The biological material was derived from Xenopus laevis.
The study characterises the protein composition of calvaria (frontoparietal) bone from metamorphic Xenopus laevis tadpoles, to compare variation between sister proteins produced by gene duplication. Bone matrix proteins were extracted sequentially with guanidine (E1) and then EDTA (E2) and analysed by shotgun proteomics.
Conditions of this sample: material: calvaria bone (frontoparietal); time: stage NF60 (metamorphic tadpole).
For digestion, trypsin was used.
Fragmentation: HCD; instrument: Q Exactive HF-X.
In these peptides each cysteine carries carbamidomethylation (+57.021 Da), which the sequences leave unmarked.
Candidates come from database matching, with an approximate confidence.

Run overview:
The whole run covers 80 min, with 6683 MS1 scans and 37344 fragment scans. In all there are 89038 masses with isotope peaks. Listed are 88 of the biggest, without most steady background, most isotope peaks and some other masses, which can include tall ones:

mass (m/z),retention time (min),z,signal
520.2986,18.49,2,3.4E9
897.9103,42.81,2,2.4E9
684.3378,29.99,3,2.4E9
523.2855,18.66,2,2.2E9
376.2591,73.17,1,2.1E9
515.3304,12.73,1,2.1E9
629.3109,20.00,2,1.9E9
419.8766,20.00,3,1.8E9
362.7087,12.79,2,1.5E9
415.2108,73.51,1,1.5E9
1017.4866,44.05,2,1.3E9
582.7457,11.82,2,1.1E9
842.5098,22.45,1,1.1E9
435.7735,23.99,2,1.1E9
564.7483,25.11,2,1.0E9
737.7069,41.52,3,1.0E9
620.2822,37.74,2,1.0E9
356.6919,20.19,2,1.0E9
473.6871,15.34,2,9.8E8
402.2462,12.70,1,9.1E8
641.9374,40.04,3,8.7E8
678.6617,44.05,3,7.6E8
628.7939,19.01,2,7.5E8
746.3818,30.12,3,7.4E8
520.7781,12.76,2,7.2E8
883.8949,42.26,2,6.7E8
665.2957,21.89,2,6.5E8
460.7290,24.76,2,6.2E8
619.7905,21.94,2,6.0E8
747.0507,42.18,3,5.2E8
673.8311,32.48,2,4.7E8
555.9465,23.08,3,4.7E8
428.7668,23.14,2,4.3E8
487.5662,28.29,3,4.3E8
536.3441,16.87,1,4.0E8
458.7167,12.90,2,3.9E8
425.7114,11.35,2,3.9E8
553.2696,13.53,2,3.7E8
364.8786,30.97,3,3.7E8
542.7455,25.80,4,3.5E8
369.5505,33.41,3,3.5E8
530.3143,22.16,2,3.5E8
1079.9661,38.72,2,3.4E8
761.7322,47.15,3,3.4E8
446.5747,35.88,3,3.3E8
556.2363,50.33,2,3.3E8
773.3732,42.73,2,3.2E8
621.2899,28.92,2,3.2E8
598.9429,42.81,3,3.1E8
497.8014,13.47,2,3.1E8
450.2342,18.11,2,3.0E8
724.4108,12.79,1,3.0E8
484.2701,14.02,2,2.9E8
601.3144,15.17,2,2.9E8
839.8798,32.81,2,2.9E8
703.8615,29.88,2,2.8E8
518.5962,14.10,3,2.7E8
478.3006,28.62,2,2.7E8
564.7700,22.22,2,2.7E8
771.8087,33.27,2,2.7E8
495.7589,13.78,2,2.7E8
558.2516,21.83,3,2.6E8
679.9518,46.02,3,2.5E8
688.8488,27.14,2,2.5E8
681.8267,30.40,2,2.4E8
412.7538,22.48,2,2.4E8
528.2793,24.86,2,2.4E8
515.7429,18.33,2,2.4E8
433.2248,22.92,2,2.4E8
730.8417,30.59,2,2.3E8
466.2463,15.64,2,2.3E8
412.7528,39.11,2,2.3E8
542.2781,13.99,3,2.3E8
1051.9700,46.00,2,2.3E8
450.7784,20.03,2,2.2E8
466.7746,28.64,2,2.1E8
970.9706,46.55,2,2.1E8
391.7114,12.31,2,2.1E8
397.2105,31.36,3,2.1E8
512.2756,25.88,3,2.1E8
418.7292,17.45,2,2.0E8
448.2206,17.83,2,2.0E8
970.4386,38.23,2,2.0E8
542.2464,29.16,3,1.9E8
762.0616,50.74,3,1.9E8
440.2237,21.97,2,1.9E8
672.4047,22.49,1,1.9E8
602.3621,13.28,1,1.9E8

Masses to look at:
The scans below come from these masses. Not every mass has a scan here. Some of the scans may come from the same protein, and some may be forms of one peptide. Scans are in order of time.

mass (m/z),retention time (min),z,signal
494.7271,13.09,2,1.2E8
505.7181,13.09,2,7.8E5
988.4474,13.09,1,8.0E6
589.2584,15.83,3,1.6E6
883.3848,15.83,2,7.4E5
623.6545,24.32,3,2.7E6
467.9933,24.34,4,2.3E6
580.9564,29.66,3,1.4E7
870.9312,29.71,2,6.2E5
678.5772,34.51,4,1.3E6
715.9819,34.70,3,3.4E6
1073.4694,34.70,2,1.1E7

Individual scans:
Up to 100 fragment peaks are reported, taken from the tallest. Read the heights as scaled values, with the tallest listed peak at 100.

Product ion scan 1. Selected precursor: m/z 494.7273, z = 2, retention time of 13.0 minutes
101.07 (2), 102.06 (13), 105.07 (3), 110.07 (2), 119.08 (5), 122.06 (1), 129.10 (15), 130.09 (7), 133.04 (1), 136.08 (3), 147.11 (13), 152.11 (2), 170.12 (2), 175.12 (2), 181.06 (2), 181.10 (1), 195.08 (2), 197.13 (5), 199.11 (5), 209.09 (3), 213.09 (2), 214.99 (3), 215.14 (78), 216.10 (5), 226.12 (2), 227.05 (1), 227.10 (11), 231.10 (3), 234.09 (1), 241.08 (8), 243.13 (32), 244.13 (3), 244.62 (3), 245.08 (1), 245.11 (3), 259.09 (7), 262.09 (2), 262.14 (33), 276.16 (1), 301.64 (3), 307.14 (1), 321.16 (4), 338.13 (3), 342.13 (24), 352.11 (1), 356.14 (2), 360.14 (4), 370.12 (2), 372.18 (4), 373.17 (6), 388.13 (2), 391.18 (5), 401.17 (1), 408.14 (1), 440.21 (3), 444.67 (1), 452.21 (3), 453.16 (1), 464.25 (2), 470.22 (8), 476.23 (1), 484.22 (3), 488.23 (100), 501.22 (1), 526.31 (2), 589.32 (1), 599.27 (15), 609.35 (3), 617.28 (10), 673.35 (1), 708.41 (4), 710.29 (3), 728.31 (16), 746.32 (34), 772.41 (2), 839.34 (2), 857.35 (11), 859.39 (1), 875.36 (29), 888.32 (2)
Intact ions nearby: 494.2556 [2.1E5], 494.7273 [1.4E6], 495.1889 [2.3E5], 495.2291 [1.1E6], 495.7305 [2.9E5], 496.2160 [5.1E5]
Best hit: LEEEPEDK - 99%
Peak assignments:
y4+ 488.23
a2+ 215.14
y6+ 746.32
y2+ 262.14
b2+ 243.13
y7+ 875.36
internal-PED 342.13
y6-H2O+ 728.31
y1-H2O+ 129.10
y5-H2O+ 599.27
imm(E) 102.06
y1+ 147.11
internal-EP 227.10
y7-H2O+ 857.35
y5+ 617.28
internal-EE-H2O 241.08
y4-H2O+ 470.22
internal-EE 259.09
y1-NH3+ 130.09
y3-H2O+ 373.17
internal-EP-CO 199.11
y3+ 391.18
b3+ 372.18
y4++ 244.62
internal-EE-CO 231.10
internal-EEP-H2O 338.13
y2-H2O+ 244.13
y2-NH3+ 245.11
internal-EP-H2O 209.09
internal-EEE 388.13
internal-EEP 356.14
internal-EEE-H2O 370.12
internal-ED 245.08
b4+ 501.22

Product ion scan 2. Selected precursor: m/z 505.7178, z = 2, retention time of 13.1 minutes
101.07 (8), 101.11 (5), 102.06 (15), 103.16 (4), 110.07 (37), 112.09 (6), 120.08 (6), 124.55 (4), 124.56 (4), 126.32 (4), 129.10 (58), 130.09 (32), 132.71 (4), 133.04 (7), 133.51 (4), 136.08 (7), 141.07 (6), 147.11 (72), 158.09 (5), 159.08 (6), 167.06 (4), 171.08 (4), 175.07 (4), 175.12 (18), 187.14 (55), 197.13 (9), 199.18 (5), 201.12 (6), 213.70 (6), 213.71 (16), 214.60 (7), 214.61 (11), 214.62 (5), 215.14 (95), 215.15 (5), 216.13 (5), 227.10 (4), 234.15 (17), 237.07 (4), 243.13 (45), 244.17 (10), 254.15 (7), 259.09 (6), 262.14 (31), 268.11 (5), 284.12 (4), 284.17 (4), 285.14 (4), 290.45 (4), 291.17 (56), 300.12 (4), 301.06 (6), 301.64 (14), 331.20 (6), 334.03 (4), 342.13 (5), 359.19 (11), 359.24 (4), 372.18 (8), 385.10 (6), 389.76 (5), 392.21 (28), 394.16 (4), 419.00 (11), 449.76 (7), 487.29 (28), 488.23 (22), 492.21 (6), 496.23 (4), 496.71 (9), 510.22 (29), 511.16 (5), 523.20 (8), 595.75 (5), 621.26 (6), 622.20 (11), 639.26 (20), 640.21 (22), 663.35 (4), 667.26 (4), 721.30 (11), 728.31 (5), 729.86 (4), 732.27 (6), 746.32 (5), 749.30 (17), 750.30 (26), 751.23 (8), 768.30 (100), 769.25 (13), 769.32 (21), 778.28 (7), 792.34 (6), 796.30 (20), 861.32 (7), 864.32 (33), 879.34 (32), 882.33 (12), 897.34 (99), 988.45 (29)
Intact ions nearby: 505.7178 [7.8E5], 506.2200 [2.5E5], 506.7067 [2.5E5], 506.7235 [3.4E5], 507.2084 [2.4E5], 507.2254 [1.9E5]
Against scan 1, this peptide measures about 21.98 Da heavier. Shared peaks include that scan's b2+, b3+, y1+, y2+ and y4+. Moved by the same mass: scan 1's b4+ to 523.20, y5+ to 639.26, y6+ to 768.30, y7+ to 897.34.
Best hit: LEEEPEDK plus a sodium ion in place of a proton (+21.982 Da), site not determined - 90%
Peak assignments:
y6+ 768.30
y7+ 897.34
a2+ 215.14
y1+ 147.11
y1-H2O+ 129.10
b2+ 243.13
b7+ 864.32
y7-H2O+ 879.34
y1-NH3+ 130.09
y2+ 262.14
y6-H2O+ 750.30
y4+ 488.23
y5+ 639.26
b6+ 749.30
imm(E) 102.06
a6+ 721.30
parent-H2O++ 496.71
b3+ 372.18
b4+ 523.20
internal-EE 259.09
imm(K) 101.11
internal-PED 342.13
internal-PE 227.10

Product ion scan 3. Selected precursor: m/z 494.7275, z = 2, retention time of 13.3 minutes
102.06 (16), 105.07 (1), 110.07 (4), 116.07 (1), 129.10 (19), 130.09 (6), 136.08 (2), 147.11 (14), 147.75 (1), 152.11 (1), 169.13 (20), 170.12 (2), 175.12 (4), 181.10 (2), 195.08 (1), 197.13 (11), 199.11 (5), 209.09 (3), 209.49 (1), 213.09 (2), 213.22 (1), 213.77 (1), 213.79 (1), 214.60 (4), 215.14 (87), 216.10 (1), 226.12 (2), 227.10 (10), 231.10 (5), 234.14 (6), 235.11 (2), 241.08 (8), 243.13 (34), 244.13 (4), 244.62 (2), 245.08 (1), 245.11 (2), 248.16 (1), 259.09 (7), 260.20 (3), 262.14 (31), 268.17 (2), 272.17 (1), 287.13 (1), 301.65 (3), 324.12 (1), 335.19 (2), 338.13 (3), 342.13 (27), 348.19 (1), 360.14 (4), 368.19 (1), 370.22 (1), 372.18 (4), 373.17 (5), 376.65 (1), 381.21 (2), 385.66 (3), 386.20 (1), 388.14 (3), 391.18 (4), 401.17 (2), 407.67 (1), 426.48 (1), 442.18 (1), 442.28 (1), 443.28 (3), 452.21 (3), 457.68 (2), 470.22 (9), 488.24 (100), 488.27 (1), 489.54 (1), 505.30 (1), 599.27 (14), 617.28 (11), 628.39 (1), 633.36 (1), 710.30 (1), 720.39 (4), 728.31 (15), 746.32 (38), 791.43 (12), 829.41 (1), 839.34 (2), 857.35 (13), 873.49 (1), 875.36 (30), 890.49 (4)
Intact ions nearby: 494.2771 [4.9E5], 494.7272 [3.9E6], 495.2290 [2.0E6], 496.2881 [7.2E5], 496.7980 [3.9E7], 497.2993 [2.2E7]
The same precursor as scan 1 and at about the same time. The peaks in common include that scan's y1+, y2+, y3+, y4+, y4++, y5+, y6+ and y7+.
Best hit: LEEEPEDK - 99%
Peak assignments:
y4+ 488.24
a2+ 215.14
y6+ 746.32
b2+ 243.13
y2+ 262.14
y7+ 875.36
internal-PED 342.13
y1-H2O+ 129.10
imm(E) 102.06
y6-H2O+ 728.31
y1+ 147.11
y5-H2O+ 599.27
y7-H2O+ 857.35
y5+ 617.28
internal-EP 227.10
y4-H2O+ 470.22
internal-EE-H2O 241.08
internal-EE 259.09
y1-NH3+ 130.09
internal-EP-CO 199.11
y3-H2O+ 373.17
internal-EE-CO 231.10
y2-H2O+ 244.13
b3+ 372.18
y3+ 391.18
internal-EP-H2O 209.09
internal-EEE 388.14
y4++ 244.62
y2-NH3+ 245.11
internal-ED 245.08
internal-PED-H2O 324.12

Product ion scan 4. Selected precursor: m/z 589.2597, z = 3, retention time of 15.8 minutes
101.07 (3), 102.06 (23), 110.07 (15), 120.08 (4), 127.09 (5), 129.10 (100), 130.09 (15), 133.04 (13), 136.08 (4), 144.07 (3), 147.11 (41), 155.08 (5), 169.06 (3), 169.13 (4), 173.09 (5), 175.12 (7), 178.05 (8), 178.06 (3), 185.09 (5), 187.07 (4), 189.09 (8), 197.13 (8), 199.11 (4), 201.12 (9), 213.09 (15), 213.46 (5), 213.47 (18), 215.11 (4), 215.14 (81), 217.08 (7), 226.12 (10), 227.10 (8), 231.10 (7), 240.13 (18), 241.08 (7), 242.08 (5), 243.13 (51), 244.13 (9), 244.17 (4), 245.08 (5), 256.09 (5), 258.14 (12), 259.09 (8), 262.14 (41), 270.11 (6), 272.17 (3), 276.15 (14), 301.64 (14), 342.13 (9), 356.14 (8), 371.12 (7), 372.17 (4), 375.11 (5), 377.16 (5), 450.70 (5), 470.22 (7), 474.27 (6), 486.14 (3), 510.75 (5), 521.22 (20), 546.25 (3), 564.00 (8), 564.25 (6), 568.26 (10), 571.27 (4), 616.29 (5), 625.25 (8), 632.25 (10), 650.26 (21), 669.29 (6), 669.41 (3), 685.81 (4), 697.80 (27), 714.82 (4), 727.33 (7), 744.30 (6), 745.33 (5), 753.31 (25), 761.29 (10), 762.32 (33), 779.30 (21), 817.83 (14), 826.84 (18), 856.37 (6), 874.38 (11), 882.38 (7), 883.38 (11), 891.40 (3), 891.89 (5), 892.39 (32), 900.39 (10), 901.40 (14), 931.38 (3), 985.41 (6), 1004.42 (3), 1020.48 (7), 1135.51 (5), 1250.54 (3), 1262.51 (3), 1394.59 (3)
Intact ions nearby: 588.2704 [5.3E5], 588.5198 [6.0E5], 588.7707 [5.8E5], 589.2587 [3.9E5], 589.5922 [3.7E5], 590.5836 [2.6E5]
Best hit: LEEGSDDKLEEGSDDK - 99%
Peak assignments:
y1-H2O+ 129.10
a2+ 215.14
b2+ 243.13
y2+ 262.14
y1+ 147.11
y14++ 762.32
y8+ 892.39
y13++ 697.80
y14-H2O++ 753.31
imm(E) 102.06
y7+ 779.30
y6+ 650.26
y5+ 521.22
y15++ 826.84
y1-NH3+ 130.09
y15-H2O++ 817.83
b8+ 874.38
parent++ 883.38
y10++ 568.26
y6-H2O+ 632.25
y7-H2O+ 761.29
y2-H2O+ 244.13
internal-EE 259.09
y3++ 189.09
y9+ 1020.48
internal-EE-CO 231.10
internal-EE-H2O 241.08
y12++ 669.29
b8-H2O+ 856.37
b14-NH3++ 744.30
internal-GSDD 375.11
y9++ 510.75
y3+ 377.16
y10+ 1135.51
internal-EG 187.07
b3+ 372.17
y13+ 1394.59
y11+ 1250.54
internal-EG-H2O 169.06

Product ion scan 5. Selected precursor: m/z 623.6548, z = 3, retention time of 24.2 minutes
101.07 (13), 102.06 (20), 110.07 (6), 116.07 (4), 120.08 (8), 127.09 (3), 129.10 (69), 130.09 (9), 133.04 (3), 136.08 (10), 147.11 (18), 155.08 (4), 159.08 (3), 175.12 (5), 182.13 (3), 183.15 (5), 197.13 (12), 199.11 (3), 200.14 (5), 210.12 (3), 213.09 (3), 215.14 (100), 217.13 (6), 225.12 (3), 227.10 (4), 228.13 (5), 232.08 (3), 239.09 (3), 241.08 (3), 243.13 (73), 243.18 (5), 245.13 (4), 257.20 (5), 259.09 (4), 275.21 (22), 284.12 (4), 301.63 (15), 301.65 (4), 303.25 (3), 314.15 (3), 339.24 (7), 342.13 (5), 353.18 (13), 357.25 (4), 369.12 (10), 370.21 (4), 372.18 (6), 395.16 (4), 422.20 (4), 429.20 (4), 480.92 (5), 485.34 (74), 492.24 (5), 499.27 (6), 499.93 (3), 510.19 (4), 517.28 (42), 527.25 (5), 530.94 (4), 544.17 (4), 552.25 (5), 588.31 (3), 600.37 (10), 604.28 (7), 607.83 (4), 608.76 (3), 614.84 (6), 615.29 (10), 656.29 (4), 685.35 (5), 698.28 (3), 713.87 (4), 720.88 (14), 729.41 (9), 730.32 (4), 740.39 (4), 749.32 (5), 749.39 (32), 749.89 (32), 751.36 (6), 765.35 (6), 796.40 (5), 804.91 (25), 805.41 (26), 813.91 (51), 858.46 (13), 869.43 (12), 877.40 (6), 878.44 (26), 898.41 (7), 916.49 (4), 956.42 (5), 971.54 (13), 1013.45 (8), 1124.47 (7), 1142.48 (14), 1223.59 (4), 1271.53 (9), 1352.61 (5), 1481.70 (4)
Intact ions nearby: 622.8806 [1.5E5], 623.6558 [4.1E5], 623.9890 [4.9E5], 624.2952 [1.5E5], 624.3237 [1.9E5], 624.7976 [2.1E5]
Best hit: LEEGPEDKLEEDPLKK - 99%
Peak assignments:
a2+ 215.14
y4+ 485.34
b2+ 243.13
y1-H2O+ 129.10
y14++ 813.91
y13++ isotope 749.89
y13++ 749.39
y14-H2O++ isotope 805.41
y15++ 878.44
y14-H2O++ 804.91
y2+ 275.21
imm(E) 102.06
y1+ 147.11
y12++ 720.88
y7+ 858.46
y8+ 971.54
y15-H2O++ 869.43
y5+ 600.37
y6+ 729.41
y1-NH3+ 130.09
internal-PLK 339.24
b8+ 898.41
b3+ 372.18
internal-PED 342.13
y4++ 243.18
y2-H2O+ 257.20
y10++ 607.83
internal-PE 227.10
internal-GP 155.08
b4+ 429.20
internal-EGP 284.12
internal-EE 259.09
y13-H2O++ 740.39
internal-PE-CO 199.11
y13+++ 499.93
internal-EE-H2O 241.08
b2-H2O+ 225.12
internal-GP-CO 127.09
internal-DP 213.09

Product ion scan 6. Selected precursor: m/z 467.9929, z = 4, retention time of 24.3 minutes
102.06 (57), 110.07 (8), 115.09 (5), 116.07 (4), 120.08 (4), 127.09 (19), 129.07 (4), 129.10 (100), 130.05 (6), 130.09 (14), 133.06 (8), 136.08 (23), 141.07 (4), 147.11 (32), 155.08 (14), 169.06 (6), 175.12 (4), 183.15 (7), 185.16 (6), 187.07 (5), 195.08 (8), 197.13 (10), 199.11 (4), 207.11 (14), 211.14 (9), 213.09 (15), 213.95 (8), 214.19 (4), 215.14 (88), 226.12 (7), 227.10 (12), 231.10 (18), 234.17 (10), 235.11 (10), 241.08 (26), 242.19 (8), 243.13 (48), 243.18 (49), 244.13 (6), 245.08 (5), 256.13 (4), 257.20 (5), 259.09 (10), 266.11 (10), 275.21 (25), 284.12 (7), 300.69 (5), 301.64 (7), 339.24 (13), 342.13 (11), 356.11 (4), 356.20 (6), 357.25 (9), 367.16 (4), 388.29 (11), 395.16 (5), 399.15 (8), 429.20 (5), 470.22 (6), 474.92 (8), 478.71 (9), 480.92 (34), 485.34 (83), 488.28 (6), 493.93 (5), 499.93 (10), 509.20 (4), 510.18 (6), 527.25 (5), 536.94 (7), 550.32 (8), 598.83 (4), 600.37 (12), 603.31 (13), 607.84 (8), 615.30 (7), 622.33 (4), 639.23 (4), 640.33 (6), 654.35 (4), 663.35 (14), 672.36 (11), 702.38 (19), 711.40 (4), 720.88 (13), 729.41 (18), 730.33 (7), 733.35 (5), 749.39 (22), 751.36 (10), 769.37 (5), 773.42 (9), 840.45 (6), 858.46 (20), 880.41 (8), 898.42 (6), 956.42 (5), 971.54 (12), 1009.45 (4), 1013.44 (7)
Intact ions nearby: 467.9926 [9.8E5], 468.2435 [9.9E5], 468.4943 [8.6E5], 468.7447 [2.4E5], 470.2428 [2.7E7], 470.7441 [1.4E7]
The same neutral mass as scan 5, at another charge and at about the same time. Shared peaks include scan 5's y5+, y6+, y7+, y8+, y10++, y12++, y13++ and y13+++.
Best hit: LEEGPEDKLEEDPLKK - 99%
Peak assignments:
y1-H2O+ 129.10
a2+ 215.14
y4+ 485.34
imm(E) 102.06
y4++ 243.18
b2+ 243.13
y12+++ 480.92
y1+ 147.11
internal-EE-H2O 241.08
y2+ 275.21
y13++ 749.39
y7+ 858.46
internal-GP-CO 127.09
internal-EE-CO 231.10
y6+ 729.41
internal-DP 213.09
internal-GP 155.08
y1-NH3+ 130.09
y11-H2O++ 663.35
internal-PLK 339.24
y12++ 720.88
internal-PE 227.10
y5+ 600.37
y8+ 971.54
internal-PED 342.13
y11++ 672.36
y3+ 388.29
internal-EE 259.09
y13+++ 499.93
internal-EGP-H2O 266.11
internal-PL 211.14
b8-H2O+ 880.41
internal-KL 242.19
y10++ 607.84
internal-GPED 399.15
y9++ 550.32
internal-EGP 284.12
internal-PL-CO 183.15
internal-DK 244.13
y6-H2O++ 356.20
internal-PEDK 470.22
b8+ 898.42
internal-EG-H2O 169.06
y7-H2O+ 840.45
b4+ 429.20
internal-EG 187.07
y5++ 300.69
internal-ED 245.08
y2-H2O+ 257.20
internal-PE-CO 199.11
y6-H2O+ 711.40
y10-H2O++ 598.83
internal-KL-CO 214.19

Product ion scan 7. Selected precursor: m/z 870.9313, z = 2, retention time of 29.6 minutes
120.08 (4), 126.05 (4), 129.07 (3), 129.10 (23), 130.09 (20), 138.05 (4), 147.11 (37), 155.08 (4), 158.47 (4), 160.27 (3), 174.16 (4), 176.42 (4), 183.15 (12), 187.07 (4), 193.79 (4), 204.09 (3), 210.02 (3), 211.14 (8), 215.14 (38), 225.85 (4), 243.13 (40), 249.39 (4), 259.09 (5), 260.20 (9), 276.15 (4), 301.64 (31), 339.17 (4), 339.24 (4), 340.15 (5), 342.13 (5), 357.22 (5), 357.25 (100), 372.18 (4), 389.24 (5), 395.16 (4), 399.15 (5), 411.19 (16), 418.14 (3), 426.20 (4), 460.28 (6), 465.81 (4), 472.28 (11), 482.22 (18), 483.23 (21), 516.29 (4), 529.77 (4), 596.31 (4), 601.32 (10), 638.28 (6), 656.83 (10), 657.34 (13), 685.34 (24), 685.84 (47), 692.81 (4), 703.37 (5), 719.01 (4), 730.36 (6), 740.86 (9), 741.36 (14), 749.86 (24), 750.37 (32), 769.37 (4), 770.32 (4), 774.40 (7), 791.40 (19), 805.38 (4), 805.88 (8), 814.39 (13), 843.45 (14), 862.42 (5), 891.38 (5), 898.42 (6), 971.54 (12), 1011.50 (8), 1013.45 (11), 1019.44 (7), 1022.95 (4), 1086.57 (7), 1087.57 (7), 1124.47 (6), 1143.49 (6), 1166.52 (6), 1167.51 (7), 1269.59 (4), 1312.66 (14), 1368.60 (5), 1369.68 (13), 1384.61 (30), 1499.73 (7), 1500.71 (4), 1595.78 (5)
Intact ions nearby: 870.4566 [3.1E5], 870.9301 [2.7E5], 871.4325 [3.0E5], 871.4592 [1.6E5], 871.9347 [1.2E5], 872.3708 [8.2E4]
Against scan 6, the neutral mass is about 128.09 Da lighter. Recurring here: that scan's b2+, b8+ and y1+. Moved by the same mass: that scan's y3+ to 260.20 (y2+ here), y4+ to 357.25 (y3+ here), y5+ to 472.28 (y4+ here), y6+ to 601.32 (y5+ here), y7+ to 730.36 (y6+ here).
Best hit: LEEGPEDKLEEDPLK - 99%
Peak assignments:
y3+ 357.25
b2+ 243.13
a2+ 215.14
y1+ 147.11
y13++ isotope 750.37
b12+ 1384.61
y13++ 749.86
y12++ 685.34
y1-H2O+ 129.10
y1-NH3+ 130.09
b4-H2O+ 411.19
y13-H2O++ isotope 741.36
y7+ 843.45
y11+ 1312.66
y12+ 1369.68
y14++ 814.39
y11++ isotope 657.34
y8+ 971.54
internal-PL-CO 183.15
y4+ 472.28
y5+ 601.32
y11++ 656.83
y13-H2O++ 740.86
y2+ 260.20
y14-NH3++ 805.88
internal-PL 211.14
b9+ 1011.50
y9+ isotope 1087.57
y9+ 1086.57
y6+ 730.36
b8+ 898.42
internal-GPED 399.15
parent-NH3++ 862.42
internal-PED 342.13
internal-EE 259.09
b11+ 1269.59
y14-H2O++ 805.38
b7+ 770.32
b12++ 692.81
internal-GP 155.08
b3+ 372.18
internal-EG 187.07
y3-H2O+ 339.24

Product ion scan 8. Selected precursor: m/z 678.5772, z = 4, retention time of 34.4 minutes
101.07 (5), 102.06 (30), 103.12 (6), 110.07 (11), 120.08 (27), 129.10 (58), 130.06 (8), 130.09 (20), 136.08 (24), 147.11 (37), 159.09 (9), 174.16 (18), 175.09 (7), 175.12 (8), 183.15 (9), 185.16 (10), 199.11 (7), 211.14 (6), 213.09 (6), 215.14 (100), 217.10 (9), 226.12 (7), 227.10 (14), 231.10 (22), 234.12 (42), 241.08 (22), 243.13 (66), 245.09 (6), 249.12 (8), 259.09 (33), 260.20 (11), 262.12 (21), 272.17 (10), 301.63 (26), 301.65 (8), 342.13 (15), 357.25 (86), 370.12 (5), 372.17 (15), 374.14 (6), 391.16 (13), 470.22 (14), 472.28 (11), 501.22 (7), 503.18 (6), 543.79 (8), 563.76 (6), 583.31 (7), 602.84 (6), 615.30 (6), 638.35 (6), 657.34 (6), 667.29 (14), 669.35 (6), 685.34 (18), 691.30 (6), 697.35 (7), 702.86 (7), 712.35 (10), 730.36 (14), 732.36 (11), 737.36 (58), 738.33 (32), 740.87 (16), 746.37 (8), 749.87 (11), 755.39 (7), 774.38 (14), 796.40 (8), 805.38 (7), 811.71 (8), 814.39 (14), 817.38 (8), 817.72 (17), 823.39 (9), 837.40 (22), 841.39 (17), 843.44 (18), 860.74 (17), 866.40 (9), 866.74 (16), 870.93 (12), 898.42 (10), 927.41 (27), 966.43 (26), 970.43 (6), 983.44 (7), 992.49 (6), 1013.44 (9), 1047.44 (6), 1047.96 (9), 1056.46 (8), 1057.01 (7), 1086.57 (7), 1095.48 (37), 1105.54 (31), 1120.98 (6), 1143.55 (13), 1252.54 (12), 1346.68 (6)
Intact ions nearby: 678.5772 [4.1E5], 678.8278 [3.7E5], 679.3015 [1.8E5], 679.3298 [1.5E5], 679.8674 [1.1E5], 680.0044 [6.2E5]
Best hit: LEEEPEDKLEEGPEDKLEEDPLK via the M+1 peak - 99%
Peak assignments:
a2+ 215.14
y3+ 357.25
b2+ 243.13
y19+++ 737.36
y1-H2O+ 129.10
y1+ 147.11
y19++ 1105.54
imm(E) 102.06
y1-NH3+ 130.09
y12++ 685.34
y7+ 843.44
y13-H2O++ 740.87
y22+++ isotope 866.74
internal-PED 342.13
b3+ 372.17
y14++ 814.39
y6+ 730.36
internal-PEDK 470.22
y15++ 870.93
y2+ 260.20
y4+ 472.28
y13++ 749.87
y6-H2O+ 712.35
y21+++ 823.39
y22+++ 866.40
y9++ 543.79
y5-H2O+ 583.31
y18++ 1057.01
y9+ 1086.57
b4+ 501.22
y14-H2O++ 805.38
b8+ 970.43
b12-NH3++ 691.30
y17++ 992.49

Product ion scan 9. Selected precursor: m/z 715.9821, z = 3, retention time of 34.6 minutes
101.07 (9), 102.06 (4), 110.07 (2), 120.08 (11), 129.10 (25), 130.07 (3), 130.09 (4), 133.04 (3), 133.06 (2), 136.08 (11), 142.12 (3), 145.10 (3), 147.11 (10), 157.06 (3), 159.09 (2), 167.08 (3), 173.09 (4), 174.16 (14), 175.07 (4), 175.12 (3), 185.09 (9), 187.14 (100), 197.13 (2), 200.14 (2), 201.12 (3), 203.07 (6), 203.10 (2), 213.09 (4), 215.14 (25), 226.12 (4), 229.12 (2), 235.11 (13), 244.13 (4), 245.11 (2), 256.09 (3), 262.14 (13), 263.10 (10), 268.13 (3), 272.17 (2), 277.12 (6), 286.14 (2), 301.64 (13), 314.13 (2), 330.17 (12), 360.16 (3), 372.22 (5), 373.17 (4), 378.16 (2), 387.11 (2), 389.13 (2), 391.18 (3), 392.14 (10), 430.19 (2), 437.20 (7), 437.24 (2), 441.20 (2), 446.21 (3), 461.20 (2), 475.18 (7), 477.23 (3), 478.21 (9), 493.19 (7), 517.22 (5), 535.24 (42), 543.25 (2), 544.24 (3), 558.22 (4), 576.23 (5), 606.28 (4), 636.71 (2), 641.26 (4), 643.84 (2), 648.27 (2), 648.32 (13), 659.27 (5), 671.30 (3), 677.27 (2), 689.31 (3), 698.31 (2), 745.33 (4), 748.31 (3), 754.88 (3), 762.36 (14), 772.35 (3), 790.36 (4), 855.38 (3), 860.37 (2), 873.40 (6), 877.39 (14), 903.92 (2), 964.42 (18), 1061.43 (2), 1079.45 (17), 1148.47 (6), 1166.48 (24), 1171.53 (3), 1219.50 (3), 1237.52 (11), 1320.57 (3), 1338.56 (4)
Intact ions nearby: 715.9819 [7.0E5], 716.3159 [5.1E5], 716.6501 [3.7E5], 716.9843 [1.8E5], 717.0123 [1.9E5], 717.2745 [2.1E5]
Best hit: TIDFETTTASDSDNLGSEDK - 99%
Peak assignments:
a2+ 187.14
y5+ 535.24
b2+ 215.14
y1-H2O+ 129.10
y11+ 1166.48
y9+ 964.42
y10+ 1079.45
y7+ 762.36
y8+ 877.39
internal-DF-CO 235.11
y2+ 262.14
y6+ 648.32
b3+ 330.17
imm(F) 120.08
y12+ 1237.52
internal-DF 263.10
y1+ 147.11
internal-DFE 392.14
internal-TT-H2O 185.09
y4+ 478.21
internal-DFET 493.19
internal-SD 203.07
y11-H2O+ 1148.47
internal-FE 277.12
y5-H2O+ 517.22
y1-NH3+ 130.09
y2-H2O+ 244.13
y7-NH3+ 745.33
y3-H2O+ 373.17
internal-TA 173.09
b5+ 606.28
y13+ 1338.56
b7-H2O+ 790.36
imm(E) 102.06
internal-SD-CO 175.07
internal-FET-H2O 360.16
internal-TA-CO 145.10
internal-ID-CO 201.12
y13-H2O+ 1320.57
b4+ 477.23
b6-H2O+ 689.31
y12-H2O+ 1219.50
y3+ 391.18
b2-H2O+ 197.13
internal-TT 203.10
internal-ID 229.12
y8-H2O++ 430.19
y2-NH3+ 245.11
y10-H2O+ 1061.43
internal-GSED 389.13
y8-NH3+ 860.37
internal-FET 378.16

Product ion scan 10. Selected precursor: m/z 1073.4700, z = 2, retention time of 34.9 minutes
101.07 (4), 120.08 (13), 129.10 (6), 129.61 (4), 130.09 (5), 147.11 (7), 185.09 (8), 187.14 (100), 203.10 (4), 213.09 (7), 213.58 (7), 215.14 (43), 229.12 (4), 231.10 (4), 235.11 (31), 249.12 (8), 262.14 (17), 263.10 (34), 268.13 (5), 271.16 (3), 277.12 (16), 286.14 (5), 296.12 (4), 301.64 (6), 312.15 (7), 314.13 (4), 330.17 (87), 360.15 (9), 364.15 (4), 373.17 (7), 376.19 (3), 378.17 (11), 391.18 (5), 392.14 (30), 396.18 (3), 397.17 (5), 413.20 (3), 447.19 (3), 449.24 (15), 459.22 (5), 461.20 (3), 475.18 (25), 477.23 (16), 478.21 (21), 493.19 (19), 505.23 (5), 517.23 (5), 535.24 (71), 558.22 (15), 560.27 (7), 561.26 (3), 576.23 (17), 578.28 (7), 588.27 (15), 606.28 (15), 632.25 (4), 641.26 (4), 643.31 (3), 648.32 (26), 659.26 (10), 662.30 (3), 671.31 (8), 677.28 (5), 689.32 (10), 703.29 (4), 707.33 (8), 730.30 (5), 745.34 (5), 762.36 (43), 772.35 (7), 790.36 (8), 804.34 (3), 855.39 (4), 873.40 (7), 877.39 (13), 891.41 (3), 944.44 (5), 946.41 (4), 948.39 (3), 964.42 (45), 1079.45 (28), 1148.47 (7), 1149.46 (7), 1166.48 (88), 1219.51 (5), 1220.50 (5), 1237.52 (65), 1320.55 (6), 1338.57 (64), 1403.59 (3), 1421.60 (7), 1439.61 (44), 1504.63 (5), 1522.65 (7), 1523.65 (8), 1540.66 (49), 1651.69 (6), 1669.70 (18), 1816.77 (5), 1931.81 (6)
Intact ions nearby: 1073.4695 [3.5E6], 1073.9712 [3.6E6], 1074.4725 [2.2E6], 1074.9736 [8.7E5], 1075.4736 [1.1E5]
The same neutral mass as scan 9, at another charge and at about the same time. Recurring here: that scan's y6+, y7+, y8+, y9+, y10+, y11+, y12+ and y13+.
Best hit: TIDFETTTASDSDNLGSEDK - 99%
Peak assignments:
a2+ 187.14
y11+ 1166.48
b3+ 330.17
y5+ 535.24
y12+ 1237.52
y13+ 1338.57
y15+ 1540.66
y9+ 964.42
y14+ 1439.61
b2+ 215.14
y7+ 762.36
internal-DF 263.10
internal-DF-CO 235.11
internal-DFE 392.14
y10+ 1079.45
y6+ 648.32
y4+ 478.21
internal-DFET 493.19
y16+ 1669.70
y2+ 262.14
internal-FE 277.12
b4+ 477.23
b5+ 606.28
b5-H2O+ 588.27
a4+ 449.24
imm(F) 120.08
y8+ 877.39
internal-FET 378.17
b6-H2O+ 689.32
internal-FET-H2O 360.15
b7-H2O+ 790.36
y15-NH3+ 1523.65
internal-TT-H2O 185.09
b6+ 707.33
internal-FE-CO 249.12
y11-NH3+ 1149.46
y11-H2O+ 1148.47
a5+ 578.28
y14-H2O+ 1421.60
b3-H2O+ 312.15
internal-ET-H2O 213.09
y15-H2O+ 1522.65
y1+ 147.11
y3-H2O+ 373.17
y18+ 1931.81
y13-H2O+ 1320.55
b16-NH3+ 1651.69
y1-H2O+ 129.10
y12-H2O+ isotope 1220.50
y5-H2O+ 517.23
y7-NH3+ 745.34
y3+ 391.18
y1-NH3+ 130.09
y12-H2O+ 1219.51
internal-IDFE 505.23
b4-H2O+ 459.22
y17+ 1816.77
internal-ID 229.12
internal-TT 203.10
internal-ET 231.10
y9-H2O+ 946.41
internal-IDF 376.19
b8-H2O+ 891.41

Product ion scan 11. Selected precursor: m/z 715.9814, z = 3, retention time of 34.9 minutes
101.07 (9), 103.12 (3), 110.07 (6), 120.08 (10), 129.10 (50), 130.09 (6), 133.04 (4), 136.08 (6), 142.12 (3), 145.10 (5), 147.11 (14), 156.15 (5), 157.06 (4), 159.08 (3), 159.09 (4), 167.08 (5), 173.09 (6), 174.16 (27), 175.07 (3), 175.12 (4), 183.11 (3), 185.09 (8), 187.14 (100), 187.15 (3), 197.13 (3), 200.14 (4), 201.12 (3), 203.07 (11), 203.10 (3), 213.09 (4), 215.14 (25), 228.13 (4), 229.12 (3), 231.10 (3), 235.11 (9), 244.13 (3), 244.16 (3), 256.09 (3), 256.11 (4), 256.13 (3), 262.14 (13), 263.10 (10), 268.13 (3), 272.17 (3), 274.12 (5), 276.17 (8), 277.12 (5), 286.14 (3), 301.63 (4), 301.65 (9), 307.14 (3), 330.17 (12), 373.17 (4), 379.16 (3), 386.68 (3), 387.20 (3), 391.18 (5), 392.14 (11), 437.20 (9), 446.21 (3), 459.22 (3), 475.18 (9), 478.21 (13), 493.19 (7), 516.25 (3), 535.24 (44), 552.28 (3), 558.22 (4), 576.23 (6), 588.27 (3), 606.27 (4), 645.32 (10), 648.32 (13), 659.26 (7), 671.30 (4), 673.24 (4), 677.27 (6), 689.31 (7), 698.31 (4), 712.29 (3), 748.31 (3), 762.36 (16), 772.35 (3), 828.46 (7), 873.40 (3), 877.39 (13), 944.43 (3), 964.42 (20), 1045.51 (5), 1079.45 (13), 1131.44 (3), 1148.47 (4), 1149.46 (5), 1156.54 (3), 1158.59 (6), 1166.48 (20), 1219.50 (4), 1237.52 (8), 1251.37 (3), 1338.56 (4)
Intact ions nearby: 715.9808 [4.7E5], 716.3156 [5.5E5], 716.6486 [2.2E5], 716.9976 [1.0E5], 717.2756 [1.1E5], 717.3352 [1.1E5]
The same precursor as scan 9 and at about the same time. Recurring here: scan 9's y6+, y7+, y8+, y9+, y10+, y11+, y12+ and y13+.
Best hit: TIDFETTTASDSDNLGSEDK - 99%
Peak assignments:
a2+ 187.14
y1-H2O+ 129.10
y5+ 535.24
b2+ 215.14
y11+ 1166.48
y9+ 964.42
y7+ 762.36
y1+ 147.11
y8+ 877.39
y4+ 478.21
y10+ 1079.45
y6+ 648.32
y2+ 262.14
b3+ 330.17
internal-SD 203.07
internal-DFE 392.14
internal-DF 263.10
imm(F) 120.08
internal-DF-CO 235.11
internal-TT-H2O 185.09
y12+ 1237.52
internal-DFET 493.19
b6-H2O+ 689.31
internal-TA 173.09
y1-NH3+ 130.09
internal-FE 277.12
y11-NH3+ 1149.46
y3+ 391.18
internal-TA-CO 145.10
y3-H2O+ 373.17
y12-H2O+ 1219.50
y11-H2O+ 1148.47
b5+ 606.27
y13+ 1338.56
internal-NL-CO 200.14
internal-NL 228.13
b5-H2O+ 588.27
internal-ID-CO 201.12
internal-AS 159.08
b4-H2O+ 459.22
y4-NH3++ 231.10
internal-SD-CO 175.07
b2-H2O+ 197.13
internal-TT 203.10
internal-ID 229.12
y2-H2O+ 244.13

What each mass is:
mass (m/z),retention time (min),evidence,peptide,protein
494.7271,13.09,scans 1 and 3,LEEEPEDK,serpinf2.L
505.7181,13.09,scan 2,"LEEEPEDK plus a sodium ion in place of a proton (+21.982 Da), site not determined",serpinf2.L
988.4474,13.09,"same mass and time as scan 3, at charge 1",LEEEPEDK,serpinf2.L
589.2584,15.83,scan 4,LEEGSDDKLEEGSDDK,serpinf2.L
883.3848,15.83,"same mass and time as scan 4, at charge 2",LEEGSDDKLEEGSDDK,serpinf2.L
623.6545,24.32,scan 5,LEEGPEDKLEEDPLKK,serpinf2.L
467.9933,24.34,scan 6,LEEGPEDKLEEDPLKK,serpinf2.L
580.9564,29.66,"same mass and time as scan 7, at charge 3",LEEGPEDKLEEDPLK,serpinf2.L
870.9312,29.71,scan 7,LEEGPEDKLEEDPLK,serpinf2.L
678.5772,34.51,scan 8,LEEEPEDKLEEGPEDKLEEDPLK via the M+1 peak,serpinf2.L
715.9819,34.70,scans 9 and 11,TIDFETTTASDSDNLGSEDK,serpinf2.L
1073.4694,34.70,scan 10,TIDFETTTASDSDNLGSEDK,serpinf2.L

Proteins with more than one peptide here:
- Scans 1, 2, 3, 4, 5, 6, 7, 8, 9, 10 and 11: 6 peptides of Alpha-2-antiplasmin isoform X1 (serpinf2.L, A0A1L8HD88). These scans cover residues 93-128 and 145-168 of its 591 residues.